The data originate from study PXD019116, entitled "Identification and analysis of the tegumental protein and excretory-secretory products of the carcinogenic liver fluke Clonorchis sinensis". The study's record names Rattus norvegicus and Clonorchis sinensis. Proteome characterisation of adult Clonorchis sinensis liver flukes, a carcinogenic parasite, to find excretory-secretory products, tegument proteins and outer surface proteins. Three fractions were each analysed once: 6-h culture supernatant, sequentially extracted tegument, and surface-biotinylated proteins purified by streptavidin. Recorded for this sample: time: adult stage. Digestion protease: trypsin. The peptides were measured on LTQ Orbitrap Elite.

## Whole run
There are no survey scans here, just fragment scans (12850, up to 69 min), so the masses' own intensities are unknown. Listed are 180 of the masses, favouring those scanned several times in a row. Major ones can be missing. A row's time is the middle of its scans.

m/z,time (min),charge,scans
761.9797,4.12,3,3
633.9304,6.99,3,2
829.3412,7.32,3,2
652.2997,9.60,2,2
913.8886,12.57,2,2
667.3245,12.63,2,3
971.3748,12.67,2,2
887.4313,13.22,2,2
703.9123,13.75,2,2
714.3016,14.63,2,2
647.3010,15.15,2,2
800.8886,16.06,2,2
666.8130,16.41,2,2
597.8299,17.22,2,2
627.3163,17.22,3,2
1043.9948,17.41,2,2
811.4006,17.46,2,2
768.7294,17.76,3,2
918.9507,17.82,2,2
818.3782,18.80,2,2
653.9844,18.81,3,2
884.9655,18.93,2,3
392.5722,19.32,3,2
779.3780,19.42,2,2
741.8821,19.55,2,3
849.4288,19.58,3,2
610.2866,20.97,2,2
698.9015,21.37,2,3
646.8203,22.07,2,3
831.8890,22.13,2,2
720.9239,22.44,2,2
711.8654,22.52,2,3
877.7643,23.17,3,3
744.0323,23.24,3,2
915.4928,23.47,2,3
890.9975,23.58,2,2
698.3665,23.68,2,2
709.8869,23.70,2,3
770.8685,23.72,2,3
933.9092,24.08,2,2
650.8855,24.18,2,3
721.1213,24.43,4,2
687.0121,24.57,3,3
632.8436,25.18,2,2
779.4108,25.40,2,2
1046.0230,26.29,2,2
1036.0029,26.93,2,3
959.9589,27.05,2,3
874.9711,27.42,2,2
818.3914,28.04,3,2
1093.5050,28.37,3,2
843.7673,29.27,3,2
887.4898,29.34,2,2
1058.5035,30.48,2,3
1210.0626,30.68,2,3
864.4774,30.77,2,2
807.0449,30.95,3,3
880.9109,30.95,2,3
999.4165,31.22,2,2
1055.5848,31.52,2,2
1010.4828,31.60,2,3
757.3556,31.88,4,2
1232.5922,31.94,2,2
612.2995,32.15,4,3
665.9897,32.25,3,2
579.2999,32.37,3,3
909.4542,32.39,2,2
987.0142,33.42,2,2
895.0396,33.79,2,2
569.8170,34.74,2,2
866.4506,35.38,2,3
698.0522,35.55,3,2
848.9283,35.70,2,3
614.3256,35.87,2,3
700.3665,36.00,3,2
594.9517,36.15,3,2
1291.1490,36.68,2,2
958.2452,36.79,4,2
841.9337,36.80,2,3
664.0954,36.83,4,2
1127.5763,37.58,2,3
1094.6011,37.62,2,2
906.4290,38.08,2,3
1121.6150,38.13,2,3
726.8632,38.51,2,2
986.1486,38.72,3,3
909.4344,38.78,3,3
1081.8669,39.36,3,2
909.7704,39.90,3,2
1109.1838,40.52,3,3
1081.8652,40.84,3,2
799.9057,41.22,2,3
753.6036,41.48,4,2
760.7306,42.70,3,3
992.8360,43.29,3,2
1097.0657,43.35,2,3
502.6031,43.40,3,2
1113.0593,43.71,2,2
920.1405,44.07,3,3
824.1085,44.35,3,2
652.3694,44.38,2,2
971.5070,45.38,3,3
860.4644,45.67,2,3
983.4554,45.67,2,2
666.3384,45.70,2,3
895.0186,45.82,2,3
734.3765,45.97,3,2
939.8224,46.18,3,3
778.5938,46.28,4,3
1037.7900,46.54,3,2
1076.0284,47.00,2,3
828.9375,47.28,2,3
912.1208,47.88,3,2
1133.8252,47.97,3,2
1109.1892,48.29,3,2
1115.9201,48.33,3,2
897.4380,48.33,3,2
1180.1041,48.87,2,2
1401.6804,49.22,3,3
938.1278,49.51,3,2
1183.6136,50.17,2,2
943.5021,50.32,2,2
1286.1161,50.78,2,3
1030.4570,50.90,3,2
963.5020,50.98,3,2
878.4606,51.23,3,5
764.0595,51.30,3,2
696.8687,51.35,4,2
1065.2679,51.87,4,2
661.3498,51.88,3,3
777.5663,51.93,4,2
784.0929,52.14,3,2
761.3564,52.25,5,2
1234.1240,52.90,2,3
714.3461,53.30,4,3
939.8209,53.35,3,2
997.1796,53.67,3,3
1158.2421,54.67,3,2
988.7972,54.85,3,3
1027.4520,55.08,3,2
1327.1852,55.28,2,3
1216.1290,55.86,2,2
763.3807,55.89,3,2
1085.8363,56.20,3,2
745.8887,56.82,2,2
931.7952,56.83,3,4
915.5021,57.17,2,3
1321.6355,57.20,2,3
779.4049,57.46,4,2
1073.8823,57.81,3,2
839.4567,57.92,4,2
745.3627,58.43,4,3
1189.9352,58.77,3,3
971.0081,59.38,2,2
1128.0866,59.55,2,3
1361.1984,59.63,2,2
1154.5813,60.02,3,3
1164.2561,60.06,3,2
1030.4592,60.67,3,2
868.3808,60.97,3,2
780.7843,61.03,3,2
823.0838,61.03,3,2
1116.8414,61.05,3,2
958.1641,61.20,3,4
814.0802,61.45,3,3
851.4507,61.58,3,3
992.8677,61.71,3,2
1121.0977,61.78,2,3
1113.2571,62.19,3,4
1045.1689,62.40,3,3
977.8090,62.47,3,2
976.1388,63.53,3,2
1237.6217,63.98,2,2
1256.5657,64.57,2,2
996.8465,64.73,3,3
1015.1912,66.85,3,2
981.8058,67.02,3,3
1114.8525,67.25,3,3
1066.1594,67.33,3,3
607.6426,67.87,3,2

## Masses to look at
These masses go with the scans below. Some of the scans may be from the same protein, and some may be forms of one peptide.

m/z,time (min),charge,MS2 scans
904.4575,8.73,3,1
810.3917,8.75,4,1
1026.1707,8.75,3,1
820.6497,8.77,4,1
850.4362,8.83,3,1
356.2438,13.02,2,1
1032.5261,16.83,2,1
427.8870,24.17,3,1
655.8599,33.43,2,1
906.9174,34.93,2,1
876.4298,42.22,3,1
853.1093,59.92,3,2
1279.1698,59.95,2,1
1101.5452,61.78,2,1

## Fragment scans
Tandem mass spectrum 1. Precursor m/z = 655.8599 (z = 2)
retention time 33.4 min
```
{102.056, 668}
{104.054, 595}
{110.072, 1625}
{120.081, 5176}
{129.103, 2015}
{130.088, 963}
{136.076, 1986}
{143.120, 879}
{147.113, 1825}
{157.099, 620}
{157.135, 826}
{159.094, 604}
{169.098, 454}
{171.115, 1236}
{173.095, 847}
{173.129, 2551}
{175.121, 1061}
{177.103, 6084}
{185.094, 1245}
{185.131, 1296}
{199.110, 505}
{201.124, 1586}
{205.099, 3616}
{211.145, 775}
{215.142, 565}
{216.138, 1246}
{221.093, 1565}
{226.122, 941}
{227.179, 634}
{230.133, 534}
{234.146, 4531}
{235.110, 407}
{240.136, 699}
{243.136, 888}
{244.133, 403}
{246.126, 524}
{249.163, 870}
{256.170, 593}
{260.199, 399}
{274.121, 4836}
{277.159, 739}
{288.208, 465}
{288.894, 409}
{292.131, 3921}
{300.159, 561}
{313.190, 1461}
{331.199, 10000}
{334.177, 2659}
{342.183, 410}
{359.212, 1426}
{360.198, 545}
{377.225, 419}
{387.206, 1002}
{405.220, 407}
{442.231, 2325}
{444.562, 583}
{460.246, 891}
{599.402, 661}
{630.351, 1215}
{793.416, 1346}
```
Interpreted peaks: 147.113 (y1); 234.146 (y2); 331.199 (y3); 460.246 (y4); 630.351 (y6); 793.416 (y7); 205.099 (b2); 292.131 (b3); 405.220 (b4); 129.103 (y1-18); 130.088 (y1-17); 216.138 (y2-18); 313.190 (y3-18); 442.231 (y4-18); 274.121 (b3-18); 387.206 (b4-18); 177.103 (a2); 143.120 (int GL-28); 157.099 (int PS-28); 171.115 (int GL); 173.129 (int SL-28); 185.094 (int PS); 201.124 (int SL); 215.142 (int LE-28); 221.093 (int YG); 227.179 (int LI); 235.110 (int FS); 243.136 (int LE); 249.163 (int IY-28); 277.159 (int IY); 300.159 (int GLE); 334.177 (int IYG); 102.056 (imm. E); 120.081 (imm. F); 136.076 (imm. Y)
Matches:
1. GFSLIYGLEPSK (prob. 99%)
From: CUB domain-containing protein 2 (CLF_110831, H2KUZ1)

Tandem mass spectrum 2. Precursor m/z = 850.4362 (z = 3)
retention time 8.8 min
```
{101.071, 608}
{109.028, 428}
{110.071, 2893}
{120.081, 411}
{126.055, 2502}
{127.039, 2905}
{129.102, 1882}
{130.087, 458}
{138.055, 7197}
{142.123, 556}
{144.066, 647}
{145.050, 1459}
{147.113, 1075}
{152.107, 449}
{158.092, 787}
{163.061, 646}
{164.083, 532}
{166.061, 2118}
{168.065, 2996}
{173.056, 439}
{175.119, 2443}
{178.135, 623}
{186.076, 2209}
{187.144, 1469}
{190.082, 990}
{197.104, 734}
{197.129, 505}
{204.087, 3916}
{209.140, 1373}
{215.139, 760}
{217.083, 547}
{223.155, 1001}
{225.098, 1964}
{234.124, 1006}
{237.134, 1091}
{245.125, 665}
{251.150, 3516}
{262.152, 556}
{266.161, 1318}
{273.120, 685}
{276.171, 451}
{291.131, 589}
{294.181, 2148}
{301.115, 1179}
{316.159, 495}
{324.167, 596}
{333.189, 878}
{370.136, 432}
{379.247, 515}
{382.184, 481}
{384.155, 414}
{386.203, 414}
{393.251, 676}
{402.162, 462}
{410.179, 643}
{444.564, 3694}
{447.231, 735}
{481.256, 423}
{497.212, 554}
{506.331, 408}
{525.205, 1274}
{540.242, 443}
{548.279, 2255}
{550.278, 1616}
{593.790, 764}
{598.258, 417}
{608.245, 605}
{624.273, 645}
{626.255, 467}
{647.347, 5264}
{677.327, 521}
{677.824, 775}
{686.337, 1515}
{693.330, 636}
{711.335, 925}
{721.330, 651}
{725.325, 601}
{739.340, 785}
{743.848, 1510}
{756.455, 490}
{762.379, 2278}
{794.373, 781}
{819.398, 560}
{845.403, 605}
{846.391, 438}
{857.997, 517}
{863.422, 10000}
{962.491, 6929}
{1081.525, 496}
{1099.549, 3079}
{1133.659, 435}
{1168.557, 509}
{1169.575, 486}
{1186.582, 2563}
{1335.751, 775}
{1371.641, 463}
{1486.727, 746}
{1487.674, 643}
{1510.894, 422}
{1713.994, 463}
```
Interpreted peaks: 147.113 (y1); 294.181 (y2); 393.251 (y3); 197.129 (y3(2+)); 506.331 (y4); 251.150 (b2); 379.247 (b3); 129.102 (y1-18); 130.087 (y1-17); 276.171 (y2-18); 223.155 (a2); 138.055 (HexNAc fragment oxonium); 144.066 (HexNAc fragment oxonium); 168.065 (HexNAc-2H2O oxonium); 186.076 (HexNAc-H2O oxonium); 204.087 (HexNAc oxonium); 1510.894 (Y0); 1713.994 (Y1); 110.071 (imm. H); 120.081 (imm. F)
Matches:
1. IHKPNKTSVLVFK, glycosylated (about 1038 Da of glycan, composition uncertain) (prob. 90%)
From: CUB domain-containing protein 2 (CLF_110831, H2KUZ1)

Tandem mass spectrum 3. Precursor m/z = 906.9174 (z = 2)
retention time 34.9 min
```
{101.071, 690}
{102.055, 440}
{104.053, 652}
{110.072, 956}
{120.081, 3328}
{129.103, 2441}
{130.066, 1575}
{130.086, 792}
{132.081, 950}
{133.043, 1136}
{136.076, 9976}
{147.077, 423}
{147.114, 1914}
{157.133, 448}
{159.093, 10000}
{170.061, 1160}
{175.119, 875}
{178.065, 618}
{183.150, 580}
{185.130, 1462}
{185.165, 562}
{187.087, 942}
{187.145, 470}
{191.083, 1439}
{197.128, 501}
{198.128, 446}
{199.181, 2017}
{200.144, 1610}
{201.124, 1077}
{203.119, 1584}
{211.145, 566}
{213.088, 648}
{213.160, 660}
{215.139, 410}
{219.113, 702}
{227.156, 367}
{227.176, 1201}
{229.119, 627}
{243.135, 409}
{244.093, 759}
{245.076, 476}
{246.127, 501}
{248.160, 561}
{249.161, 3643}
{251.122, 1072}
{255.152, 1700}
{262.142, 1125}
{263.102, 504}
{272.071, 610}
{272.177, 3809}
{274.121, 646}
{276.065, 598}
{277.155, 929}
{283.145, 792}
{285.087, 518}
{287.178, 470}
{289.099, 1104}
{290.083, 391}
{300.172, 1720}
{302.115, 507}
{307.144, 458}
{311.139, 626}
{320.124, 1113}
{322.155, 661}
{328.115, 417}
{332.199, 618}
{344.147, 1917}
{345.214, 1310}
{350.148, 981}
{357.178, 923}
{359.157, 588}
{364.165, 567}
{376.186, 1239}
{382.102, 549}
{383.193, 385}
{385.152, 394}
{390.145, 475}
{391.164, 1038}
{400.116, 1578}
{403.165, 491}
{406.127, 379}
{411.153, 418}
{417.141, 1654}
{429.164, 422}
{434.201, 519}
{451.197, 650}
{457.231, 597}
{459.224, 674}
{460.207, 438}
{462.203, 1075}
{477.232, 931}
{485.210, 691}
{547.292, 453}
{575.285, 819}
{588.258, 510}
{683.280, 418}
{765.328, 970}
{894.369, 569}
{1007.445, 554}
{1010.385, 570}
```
Interpreted peaks: 147.114 (y1); 262.142 (y2); 376.186 (y3); 477.232 (y4); 765.328 (y6); 894.369 (y7); 1007.445 (y8); 277.155 (b2); 129.103 (y1-18); 130.086 (y1-17); 359.157 (y3-17); 459.224 (y4-18); 460.207 (y4-17); 588.258 (y5-17); 249.161 (a2); 344.147 (int DDL); 390.145 (int C(cam)QT); 403.165 (int LEC(cam)); 417.141 (int WDD); 457.231 (int DDLL); 101.071 (imm. Q); 102.055 (imm. E); 133.043 (imm. C(cam)); 136.076 (imm. Y); 159.093 (imm. W)
Matches:
1. IYWDDLLEC(cam)QTNDK (prob. 99%)
From: Complex I-15 kDa (CSKR_111198, A0A8T1M9J2)

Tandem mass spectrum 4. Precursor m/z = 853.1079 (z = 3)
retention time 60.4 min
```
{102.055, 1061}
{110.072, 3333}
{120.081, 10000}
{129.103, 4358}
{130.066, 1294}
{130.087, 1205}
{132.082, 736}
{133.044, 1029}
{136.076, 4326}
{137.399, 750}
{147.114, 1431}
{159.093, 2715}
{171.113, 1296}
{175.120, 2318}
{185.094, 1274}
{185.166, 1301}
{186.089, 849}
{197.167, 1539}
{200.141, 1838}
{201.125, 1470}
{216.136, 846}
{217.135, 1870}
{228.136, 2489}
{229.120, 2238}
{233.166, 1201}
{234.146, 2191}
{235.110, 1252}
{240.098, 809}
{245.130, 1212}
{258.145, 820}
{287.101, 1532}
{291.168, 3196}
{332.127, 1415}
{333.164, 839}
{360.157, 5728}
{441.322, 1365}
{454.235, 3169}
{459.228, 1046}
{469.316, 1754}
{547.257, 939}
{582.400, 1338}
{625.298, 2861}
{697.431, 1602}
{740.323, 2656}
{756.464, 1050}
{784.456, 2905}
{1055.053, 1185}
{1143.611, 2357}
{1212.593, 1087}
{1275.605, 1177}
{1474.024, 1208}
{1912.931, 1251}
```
Interpreted peaks: 147.114 (y1); 234.146 (y2); 291.168 (y3); 454.235 (y4); 625.298 (y6); 740.323 (y7); 469.316 (b4); 582.400 (b5); 697.431 (b6); 784.456 (b7); 1143.611 (b10); 129.103 (y1-18); 130.087 (y1-17); 216.136 (y2-18); 441.322 (a4); 756.464 (a7); 185.094 (int SP); 200.141 (int LN-28); 201.125 (int ID-28); 217.135 (int PF-28); 228.136 (int LN); 229.120 (int ID); 235.110 (int SF); 245.130 (int PF); 287.101 (int DGN); 360.157 (int PFD); 459.228 (int PFDV); 120.081 (imm. F); 136.076 (imm. Y)
Matches:
1. KLNIIDSPFDVLDSFIDGNYGSK (prob. 99%)
From: Complex I-15 kDa (CSKR_111198, A0A8T1M9J2)

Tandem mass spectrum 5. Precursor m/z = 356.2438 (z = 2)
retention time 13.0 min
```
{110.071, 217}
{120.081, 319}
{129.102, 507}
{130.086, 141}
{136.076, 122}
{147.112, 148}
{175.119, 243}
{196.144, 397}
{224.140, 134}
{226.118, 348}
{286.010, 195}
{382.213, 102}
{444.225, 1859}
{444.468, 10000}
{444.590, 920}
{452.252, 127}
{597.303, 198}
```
Interpreted peaks: 147.112 (y1); 226.118 (b3); 129.102 (y1-18); 130.086 (y1-17)
Matches:
1. GPALLIK (prob. 40%)
From: Sterile alpha motif domain containing 9 like (Samd9l, A0A8I6AKY8, Rattus norvegicus), if the peptide is right

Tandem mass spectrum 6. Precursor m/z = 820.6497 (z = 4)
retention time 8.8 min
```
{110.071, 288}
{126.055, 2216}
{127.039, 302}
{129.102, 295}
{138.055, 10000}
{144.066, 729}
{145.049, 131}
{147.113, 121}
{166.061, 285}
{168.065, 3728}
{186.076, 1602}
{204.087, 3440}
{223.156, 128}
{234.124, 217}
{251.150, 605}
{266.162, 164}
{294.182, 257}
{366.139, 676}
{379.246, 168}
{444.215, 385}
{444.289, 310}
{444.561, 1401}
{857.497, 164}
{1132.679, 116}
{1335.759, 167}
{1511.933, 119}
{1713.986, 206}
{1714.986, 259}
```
Interpreted peaks: nothing assigned
Matches: no peptide assigned

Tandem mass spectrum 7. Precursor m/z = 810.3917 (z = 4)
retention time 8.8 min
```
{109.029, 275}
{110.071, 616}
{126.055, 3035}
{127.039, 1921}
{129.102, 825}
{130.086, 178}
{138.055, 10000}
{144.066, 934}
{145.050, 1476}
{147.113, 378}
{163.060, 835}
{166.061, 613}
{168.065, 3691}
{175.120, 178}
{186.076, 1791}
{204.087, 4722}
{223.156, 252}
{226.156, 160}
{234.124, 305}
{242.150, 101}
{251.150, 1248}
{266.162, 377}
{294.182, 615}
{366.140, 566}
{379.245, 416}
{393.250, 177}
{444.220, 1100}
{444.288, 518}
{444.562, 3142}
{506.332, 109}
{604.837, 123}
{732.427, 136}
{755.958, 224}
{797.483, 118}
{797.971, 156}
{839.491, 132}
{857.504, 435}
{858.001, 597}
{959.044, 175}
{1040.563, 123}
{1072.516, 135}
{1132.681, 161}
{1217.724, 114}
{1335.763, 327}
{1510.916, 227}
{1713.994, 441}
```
Interpreted peaks: 147.113 (y1); 294.182 (y2); 393.250 (y3); 506.332 (y4); 1132.681 (y10); 251.150 (b2); 379.245 (b3); 1217.724 (b11); 129.102 (y1-18); 130.086 (y1-17); 223.156 (a2); 138.055 (HexNAc fragment oxonium); 144.066 (HexNAc fragment oxonium); 168.065 (HexNAc-2H2O oxonium); 186.076 (HexNAc-H2O oxonium); 204.087 (HexNAc oxonium); 366.140 (HexHexNAc oxonium); 755.958 (Y0(2+)); 857.504 (Y1(2+)); 959.044 (Y2(2+)); 1510.916 (Y0); 1713.994 (Y1); 226.156 (int KP); 266.162 (int HK); 110.071 (imm. H); 858.001 (Y1(2+) isotope)
Matches:
1. IHKPNKTSVLVFK carrying about 1728 Da of N-glycan of unsettled composition (prob. 90%)
From: CUB domain-containing protein 2 (CLF_110831, H2KUZ1)

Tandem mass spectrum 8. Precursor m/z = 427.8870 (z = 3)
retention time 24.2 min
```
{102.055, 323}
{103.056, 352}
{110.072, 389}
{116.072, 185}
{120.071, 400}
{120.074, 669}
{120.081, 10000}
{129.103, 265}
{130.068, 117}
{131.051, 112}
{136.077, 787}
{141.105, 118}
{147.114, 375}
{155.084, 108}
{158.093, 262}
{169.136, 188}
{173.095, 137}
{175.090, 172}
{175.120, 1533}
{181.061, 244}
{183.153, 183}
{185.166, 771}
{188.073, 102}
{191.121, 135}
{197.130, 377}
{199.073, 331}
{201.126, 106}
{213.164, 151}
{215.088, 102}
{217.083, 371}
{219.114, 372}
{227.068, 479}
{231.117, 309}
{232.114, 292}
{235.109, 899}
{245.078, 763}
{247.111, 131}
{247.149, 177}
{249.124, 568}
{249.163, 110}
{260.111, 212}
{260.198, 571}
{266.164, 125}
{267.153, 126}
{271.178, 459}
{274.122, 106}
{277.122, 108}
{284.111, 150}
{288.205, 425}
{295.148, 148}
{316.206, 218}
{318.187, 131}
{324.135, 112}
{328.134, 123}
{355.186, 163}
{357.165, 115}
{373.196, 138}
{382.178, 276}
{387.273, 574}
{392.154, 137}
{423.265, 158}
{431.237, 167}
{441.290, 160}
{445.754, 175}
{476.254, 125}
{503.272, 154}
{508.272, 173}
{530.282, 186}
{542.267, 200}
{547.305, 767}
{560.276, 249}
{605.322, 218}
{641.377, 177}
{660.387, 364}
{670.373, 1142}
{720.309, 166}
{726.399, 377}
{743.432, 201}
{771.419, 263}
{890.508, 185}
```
Interpreted peaks: nothing assigned
Matches: unassigned

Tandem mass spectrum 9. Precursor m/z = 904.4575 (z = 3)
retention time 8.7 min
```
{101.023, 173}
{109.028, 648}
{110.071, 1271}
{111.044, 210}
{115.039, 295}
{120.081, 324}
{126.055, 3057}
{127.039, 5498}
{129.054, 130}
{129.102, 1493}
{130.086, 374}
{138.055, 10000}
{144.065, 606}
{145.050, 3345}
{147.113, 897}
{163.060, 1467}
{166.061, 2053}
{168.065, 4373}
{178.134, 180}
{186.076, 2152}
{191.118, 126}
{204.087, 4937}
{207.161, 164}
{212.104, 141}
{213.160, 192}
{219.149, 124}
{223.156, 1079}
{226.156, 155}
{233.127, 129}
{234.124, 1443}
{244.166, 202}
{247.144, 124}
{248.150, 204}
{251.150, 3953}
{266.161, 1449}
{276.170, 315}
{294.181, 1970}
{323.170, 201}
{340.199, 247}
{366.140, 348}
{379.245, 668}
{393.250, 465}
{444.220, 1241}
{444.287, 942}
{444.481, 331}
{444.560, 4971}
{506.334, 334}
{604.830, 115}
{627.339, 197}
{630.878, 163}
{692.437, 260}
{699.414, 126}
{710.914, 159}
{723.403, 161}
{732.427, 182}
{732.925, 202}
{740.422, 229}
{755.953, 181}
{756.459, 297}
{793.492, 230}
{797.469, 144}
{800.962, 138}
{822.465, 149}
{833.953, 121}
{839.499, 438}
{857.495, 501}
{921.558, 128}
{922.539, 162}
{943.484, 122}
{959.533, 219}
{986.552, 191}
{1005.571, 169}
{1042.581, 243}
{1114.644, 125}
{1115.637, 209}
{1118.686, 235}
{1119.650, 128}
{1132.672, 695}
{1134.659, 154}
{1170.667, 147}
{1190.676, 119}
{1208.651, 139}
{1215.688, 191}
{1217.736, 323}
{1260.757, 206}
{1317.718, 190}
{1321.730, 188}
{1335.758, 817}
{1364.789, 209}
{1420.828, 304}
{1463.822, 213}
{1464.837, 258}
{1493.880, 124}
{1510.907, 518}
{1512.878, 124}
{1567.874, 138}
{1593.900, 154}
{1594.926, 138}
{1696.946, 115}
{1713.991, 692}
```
Interpreted peaks: 147.113 (y1); 294.181 (y2); 393.250 (y3); 506.334 (y4); 692.437 (y6); 793.492 (y7); 921.558 (y8); 1132.672 (y10); 1260.757 (y11); 630.878 (y11(2+)); 699.414 (y12(2+)); 251.150 (b2); 379.245 (b3); 1005.571 (b9); 1118.686 (b10); 1217.736 (b11); 1364.789 (b12); 129.102 (y1-18); 130.086 (y1-17); 276.170 (y2-18); 1114.644 (y10-18); 1115.637 (y10-17); 223.156 (a2); 138.055 (HexNAc fragment oxonium); 144.065 (HexNAc fragment oxonium); 168.065 (HexNAc-2H2O oxonium); 186.076 (HexNAc-H2O oxonium); 204.087 (HexNAc oxonium); 366.140 (HexHexNAc oxonium); 755.953 (Y0(2+)); 857.495 (Y1(2+)); 1510.907 (Y0); 1713.991 (Y1); 212.104 (int PN); 213.160 (int VL); 219.149 (int VF-28); 226.156 (int KP); 247.144 (int VF); 266.161 (int HK); 340.199 (int KPN); 110.071 (imm. H); 120.081 (imm. F); 756.459 (Y0(2+) isotope)
Matches:
1. IHKPNKTSVLVFK, glycosylated (about 1200 Da of glycan, composition uncertain) (prob. 90%)
From: CUB domain-containing protein 2 (CLF_110831, H2KUZ1)

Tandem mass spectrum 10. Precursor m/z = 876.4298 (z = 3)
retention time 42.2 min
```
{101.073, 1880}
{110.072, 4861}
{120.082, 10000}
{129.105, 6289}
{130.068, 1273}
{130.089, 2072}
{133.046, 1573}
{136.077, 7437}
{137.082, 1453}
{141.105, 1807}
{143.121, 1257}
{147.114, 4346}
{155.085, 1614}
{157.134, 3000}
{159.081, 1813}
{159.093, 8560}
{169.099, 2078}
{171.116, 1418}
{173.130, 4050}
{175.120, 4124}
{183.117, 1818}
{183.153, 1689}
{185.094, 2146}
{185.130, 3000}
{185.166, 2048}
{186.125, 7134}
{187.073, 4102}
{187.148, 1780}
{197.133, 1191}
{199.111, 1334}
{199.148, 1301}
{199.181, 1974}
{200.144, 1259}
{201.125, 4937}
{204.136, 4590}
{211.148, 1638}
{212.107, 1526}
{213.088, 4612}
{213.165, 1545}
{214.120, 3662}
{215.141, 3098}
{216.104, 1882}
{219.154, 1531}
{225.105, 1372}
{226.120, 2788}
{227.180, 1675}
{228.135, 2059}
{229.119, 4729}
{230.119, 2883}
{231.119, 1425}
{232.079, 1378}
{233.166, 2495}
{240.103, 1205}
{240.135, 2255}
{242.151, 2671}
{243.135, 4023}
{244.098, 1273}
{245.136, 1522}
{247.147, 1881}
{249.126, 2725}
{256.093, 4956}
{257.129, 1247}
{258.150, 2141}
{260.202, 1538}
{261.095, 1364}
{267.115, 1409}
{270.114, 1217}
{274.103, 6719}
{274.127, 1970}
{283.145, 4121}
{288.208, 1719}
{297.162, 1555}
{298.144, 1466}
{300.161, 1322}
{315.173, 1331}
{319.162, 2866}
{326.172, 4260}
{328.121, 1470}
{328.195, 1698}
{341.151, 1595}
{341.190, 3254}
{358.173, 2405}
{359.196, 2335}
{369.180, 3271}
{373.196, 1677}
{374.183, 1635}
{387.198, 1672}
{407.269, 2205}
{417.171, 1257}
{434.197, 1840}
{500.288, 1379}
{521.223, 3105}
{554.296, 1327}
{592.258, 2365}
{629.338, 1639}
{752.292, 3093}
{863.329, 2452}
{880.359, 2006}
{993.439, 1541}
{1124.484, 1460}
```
Interpreted peaks: nothing assigned
Matches: none found

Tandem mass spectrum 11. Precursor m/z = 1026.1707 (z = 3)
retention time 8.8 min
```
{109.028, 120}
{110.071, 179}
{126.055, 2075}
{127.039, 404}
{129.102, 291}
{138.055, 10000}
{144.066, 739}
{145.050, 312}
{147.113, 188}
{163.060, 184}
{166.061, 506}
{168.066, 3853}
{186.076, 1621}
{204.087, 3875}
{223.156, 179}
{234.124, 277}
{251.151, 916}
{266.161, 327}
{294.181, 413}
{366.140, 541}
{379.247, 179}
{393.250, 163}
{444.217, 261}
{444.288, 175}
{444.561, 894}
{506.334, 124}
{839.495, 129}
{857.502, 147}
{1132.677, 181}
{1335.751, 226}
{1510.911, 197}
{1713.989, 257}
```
Interpreted peaks: 147.113 (y1); 294.181 (y2); 393.250 (y3); 506.334 (y4); 1132.677 (y10); 251.151 (b2); 379.247 (b3); 129.102 (y1-18); 223.156 (a2); 138.055 (HexNAc fragment oxonium); 144.066 (HexNAc fragment oxonium); 168.066 (HexNAc-2H2O oxonium); 186.076 (HexNAc-H2O oxonium); 204.087 (HexNAc oxonium); 366.140 (HexHexNAc oxonium); 857.502 (Y1(2+)); 1510.911 (Y0); 1713.989 (Y1); 266.161 (int HK); 110.071 (imm. H)
Matches:
1. IHKPNKTSVLVFK plus an N-glycan near 1566 Da; its composition is open (prob. 90%)
From: CUB domain-containing protein 2 (CLF_110831, H2KUZ1)

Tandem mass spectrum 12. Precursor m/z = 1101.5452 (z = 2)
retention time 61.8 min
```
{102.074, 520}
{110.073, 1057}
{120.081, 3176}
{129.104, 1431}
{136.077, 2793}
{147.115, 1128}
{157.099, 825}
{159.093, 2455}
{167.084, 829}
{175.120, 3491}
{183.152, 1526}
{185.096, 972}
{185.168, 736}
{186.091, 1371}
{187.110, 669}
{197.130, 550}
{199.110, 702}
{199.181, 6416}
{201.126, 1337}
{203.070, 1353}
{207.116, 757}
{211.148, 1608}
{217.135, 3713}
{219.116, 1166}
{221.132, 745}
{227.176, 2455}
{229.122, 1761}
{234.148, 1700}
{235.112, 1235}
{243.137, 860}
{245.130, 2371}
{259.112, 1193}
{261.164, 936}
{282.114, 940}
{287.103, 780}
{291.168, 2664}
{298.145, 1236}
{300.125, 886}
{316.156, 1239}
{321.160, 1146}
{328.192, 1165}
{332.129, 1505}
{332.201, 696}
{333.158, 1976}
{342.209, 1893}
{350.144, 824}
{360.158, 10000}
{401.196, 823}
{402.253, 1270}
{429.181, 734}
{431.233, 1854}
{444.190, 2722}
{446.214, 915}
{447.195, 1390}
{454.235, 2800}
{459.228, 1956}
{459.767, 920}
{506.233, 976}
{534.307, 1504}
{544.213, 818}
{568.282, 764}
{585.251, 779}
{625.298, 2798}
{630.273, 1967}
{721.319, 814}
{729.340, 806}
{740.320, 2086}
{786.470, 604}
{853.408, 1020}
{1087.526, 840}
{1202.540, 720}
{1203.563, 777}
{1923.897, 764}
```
Against scan 4, this peptide measures about 355.23 Da lighter. Shared peaks include scan 4's y1, y2, y3, y4, y6 and y7. Shifted by that mass: that scan's b5 to 227.176 (b2 here), b6 to 342.209 (b3 here).
Interpreted peaks: 147.115 (y1); 234.148 (y2); 291.168 (y3); 454.235 (y4); 568.282 (y5); 625.298 (y6); 740.320 (y7); 853.408 (y8); 1087.526 (y10); 1202.540 (y11); 227.176 (b2); 342.209 (b3); 129.104 (y1-18); 199.181 (a2); 287.103 (int DGN); 328.192 (int DVL); 360.158 (int PFD); 459.228 (int PFDV); 120.081 (imm. F); 136.077 (imm. Y)
Matches:
1. IIDSPFDVLDSFIDGNYGSK (prob. 99%)
From: Complex I-15 kDa (CSKR_111198, A0A8T1M9J2)

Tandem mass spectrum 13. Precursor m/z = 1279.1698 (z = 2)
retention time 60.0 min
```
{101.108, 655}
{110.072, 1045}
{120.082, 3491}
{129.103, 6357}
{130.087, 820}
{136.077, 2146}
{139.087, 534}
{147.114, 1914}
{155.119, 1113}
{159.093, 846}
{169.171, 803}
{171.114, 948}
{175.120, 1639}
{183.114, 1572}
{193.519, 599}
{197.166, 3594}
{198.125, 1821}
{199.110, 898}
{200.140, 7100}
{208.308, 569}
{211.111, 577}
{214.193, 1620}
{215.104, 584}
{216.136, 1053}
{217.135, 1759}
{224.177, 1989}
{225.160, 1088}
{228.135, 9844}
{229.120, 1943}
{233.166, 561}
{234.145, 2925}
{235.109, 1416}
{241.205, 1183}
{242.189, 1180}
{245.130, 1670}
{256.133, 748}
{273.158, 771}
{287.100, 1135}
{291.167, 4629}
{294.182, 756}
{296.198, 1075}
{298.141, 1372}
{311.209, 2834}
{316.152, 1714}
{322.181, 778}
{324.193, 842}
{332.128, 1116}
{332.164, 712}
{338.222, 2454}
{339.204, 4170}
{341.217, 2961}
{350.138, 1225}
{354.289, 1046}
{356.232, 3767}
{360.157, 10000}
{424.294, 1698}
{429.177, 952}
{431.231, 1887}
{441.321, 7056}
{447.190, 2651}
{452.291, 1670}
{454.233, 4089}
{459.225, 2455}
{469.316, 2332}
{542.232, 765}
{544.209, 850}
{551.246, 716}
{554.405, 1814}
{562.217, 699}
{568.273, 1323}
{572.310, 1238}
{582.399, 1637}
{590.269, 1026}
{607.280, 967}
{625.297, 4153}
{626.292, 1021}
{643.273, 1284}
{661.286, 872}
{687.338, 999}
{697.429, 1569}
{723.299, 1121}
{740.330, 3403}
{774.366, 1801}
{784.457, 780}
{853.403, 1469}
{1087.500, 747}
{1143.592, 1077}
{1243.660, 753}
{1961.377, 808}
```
The same neutral mass as scan 4, in a different charge state and at about the same time. Recurring here: that scan's b7, b10, y1, y2, y3, y4, y6 and y7.
Interpreted peaks: 147.114 (y1); 234.145 (y2); 291.167 (y3); 454.233 (y4); 568.273 (y5); 625.297 (y6); 740.330 (y7); 853.403 (y8); 1087.500 (y10); 242.189 (b2); 356.232 (b3); 469.316 (b4); 582.399 (b5); 697.429 (b6); 784.457 (b7); 1143.592 (b10); 129.103 (y1-18); 130.087 (y1-17); 216.136 (y2-18); 273.158 (y3-18); 551.246 (y5-17); 607.280 (y6-18); 723.299 (y7-17); 224.177 (b2-18); 225.160 (b2-17); 338.222 (b3-18); 339.204 (b3-17); 452.291 (b4-17); 101.108 (a1); 214.193 (a2); 441.321 (a4); 554.405 (a5); 287.100 (int DGN); 298.141 (int IDS-18); 316.152 (int IDS); 332.128 (int DSF-18); 332.164 (int SPF); 341.217 (int LNI); 350.138 (int DSF); 360.157 (int PFD); 447.190 (int DSPF); 459.225 (int PFDV); 572.310 (int PFDVL); 687.338 (int PFDVLD); 120.082 (imm. F); 136.077 (imm. Y)
Matches:
1. KLNIIDSPFDVLDSFIDGNYGSK (prob. 99%)
From: Complex I-15 kDa (CSKR_111198, A0A8T1M9J2)

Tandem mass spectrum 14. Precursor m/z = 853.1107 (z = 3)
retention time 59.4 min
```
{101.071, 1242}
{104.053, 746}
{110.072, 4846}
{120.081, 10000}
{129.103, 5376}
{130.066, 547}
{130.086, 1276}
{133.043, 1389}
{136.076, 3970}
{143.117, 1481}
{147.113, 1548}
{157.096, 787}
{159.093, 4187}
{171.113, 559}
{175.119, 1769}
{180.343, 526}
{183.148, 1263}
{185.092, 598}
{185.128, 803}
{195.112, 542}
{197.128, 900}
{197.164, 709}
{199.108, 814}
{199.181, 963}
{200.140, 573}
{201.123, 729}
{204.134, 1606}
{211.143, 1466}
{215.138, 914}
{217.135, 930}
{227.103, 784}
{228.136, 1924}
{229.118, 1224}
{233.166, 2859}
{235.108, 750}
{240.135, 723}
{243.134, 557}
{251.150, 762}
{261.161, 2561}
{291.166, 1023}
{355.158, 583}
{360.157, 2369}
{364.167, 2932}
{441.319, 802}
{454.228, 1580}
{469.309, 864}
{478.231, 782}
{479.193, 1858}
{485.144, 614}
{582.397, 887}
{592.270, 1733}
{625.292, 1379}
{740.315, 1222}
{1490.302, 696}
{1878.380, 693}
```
Same precursor as scan 4. The peaks in common include scan 4's b4, b5, y1, y3, y4, y6 and y7.
Interpreted peaks: 147.113 (y1); 291.166 (y3); 454.228 (y4); 625.292 (y6); 740.315 (y7); 469.309 (b4); 582.397 (b5); 129.103 (y1-18); 130.086 (y1-17); 441.319 (a4); 120.081 (imm. F); 136.076 (imm. Y)
Matches:
1. KLNIIDSPFDVLDSFIDGNYGSK (prob. 90%)
From: Complex I-15 kDa (CSKR_111198, A0A8T1M9J2)

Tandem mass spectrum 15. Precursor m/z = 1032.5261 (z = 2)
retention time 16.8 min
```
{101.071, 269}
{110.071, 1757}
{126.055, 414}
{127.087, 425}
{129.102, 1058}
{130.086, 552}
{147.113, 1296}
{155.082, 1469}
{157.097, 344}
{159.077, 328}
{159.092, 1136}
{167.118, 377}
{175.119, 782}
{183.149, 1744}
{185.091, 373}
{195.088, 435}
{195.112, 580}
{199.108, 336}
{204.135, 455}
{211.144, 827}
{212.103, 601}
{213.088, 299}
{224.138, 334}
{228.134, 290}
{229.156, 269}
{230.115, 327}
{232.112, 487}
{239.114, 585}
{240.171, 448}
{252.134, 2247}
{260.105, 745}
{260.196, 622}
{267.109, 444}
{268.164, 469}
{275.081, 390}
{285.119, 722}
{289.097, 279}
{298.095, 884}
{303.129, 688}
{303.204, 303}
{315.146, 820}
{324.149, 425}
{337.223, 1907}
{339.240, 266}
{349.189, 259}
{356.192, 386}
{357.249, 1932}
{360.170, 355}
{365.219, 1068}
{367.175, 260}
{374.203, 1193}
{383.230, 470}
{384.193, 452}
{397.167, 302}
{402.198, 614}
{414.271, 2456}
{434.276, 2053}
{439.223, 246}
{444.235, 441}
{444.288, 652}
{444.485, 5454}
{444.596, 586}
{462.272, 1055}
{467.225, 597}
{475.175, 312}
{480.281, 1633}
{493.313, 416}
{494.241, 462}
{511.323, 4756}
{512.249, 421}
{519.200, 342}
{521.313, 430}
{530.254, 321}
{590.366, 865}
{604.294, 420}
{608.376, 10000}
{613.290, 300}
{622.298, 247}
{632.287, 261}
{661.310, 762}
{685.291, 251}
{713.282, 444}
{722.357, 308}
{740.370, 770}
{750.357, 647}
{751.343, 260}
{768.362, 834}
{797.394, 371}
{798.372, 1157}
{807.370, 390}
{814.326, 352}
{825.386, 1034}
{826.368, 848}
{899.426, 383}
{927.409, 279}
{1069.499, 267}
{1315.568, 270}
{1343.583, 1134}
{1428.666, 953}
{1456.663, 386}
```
Interpreted peaks: 147.113 (y1); 260.196 (y2); 357.249 (y3); 414.271 (y4); 511.323 (y5); 608.376 (y6); 159.077 (b2); 303.129 (b4); 402.198 (b5); 530.254 (b6); 768.362 (b8); 825.386 (b9); 1069.499 (b11); 1343.583 (b14); 1456.663 (b15); 129.102 (y1-18); 130.086 (y1-17); 339.240 (y3-18); 285.119 (b4-18); 512.249 (b6-18); 613.290 (b7-18); 750.357 (b8-18); 751.343 (b8-17); 807.370 (b9-18); 374.203 (a5); 740.370 (a8); 797.394 (a9); 1428.666 (a15); 228.134 (int GGI); 252.134 (int PPG); 268.164 (int GIP); 275.081 (int C(cam)GG); 349.189 (int PPGP); 365.219 (int GIPP); 367.175 (int QTH); 462.272 (int PPGPI); 519.200 (int PFC(cam)GG); 632.287 (int PFC(cam)GGI); 101.071 (imm. Q); 110.071 (imm. H)
Matches:
1. TGSGVQTHGPFC(cam)GGIPPGPIK (prob. 99%)
From: CUB domain-containing protein 2 (CLF_110831, H2KUZ1)

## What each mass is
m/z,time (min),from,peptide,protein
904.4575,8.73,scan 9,"IHKPNKTSVLVFK, glycosylated (about 1200 Da of glycan, composition uncertain)",CUB domain-containing protein 2 (H2KUZ1)
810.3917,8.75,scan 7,"IHKPNKTSVLVFK, glycosylated (about 1728 Da of glycan, composition uncertain)",CUB domain-containing protein 2 (H2KUZ1)
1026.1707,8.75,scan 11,"IHKPNKTSVLVFK with an N-glycan of about 1566 Da, composition not settled",CUB domain-containing protein 2 (H2KUZ1)
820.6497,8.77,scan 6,unlabelled,-
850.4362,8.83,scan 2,IHKPNKTSVLVFK plus an N-glycan near 1038 Da; its composition is open,CUB domain-containing protein 2 (H2KUZ1)
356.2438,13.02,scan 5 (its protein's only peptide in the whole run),GPALLIK (only a guess),"Samd9l, if the peptide is right (rests on one peptide)"
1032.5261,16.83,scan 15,TGSGVQTHGPFC(cam)GGIPPGPIK,CUB domain-containing protein 2 (H2KUZ1)
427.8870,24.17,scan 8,unlabelled,-
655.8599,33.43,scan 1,GFSLIYGLEPSK,CUB domain-containing protein 2 (H2KUZ1)
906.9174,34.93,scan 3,IYWDDLLEC(cam)QTNDK,Complex I-15 kDa (A0A8T1M9J2)
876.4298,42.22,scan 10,unlabelled,-
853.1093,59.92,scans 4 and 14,KLNIIDSPFDVLDSFIDGNYGSK,Complex I-15 kDa (A0A8T1M9J2)
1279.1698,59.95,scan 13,KLNIIDSPFDVLDSFIDGNYGSK,Complex I-15 kDa (A0A8T1M9J2)
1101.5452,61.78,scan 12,IIDSPFDVLDSFIDGNYGSK,Complex I-15 kDa (A0A8T1M9J2)

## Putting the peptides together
- Scans 1, 2, 7, 9, 11 and 15: 3 peptides of CUB domain-containing protein 2 (CLF_110831, H2KUZ1). These scans cover residues 439-451, 475-495 and 655-666 of its 777 residues.
- Scans 3, 4, 12, 13 and 14: 3 peptides of Complex I-15 kDa (CSKR_111198, A0A8T1M9J2). These scans cover residues 25-47 and 120-133 of its 166 residues.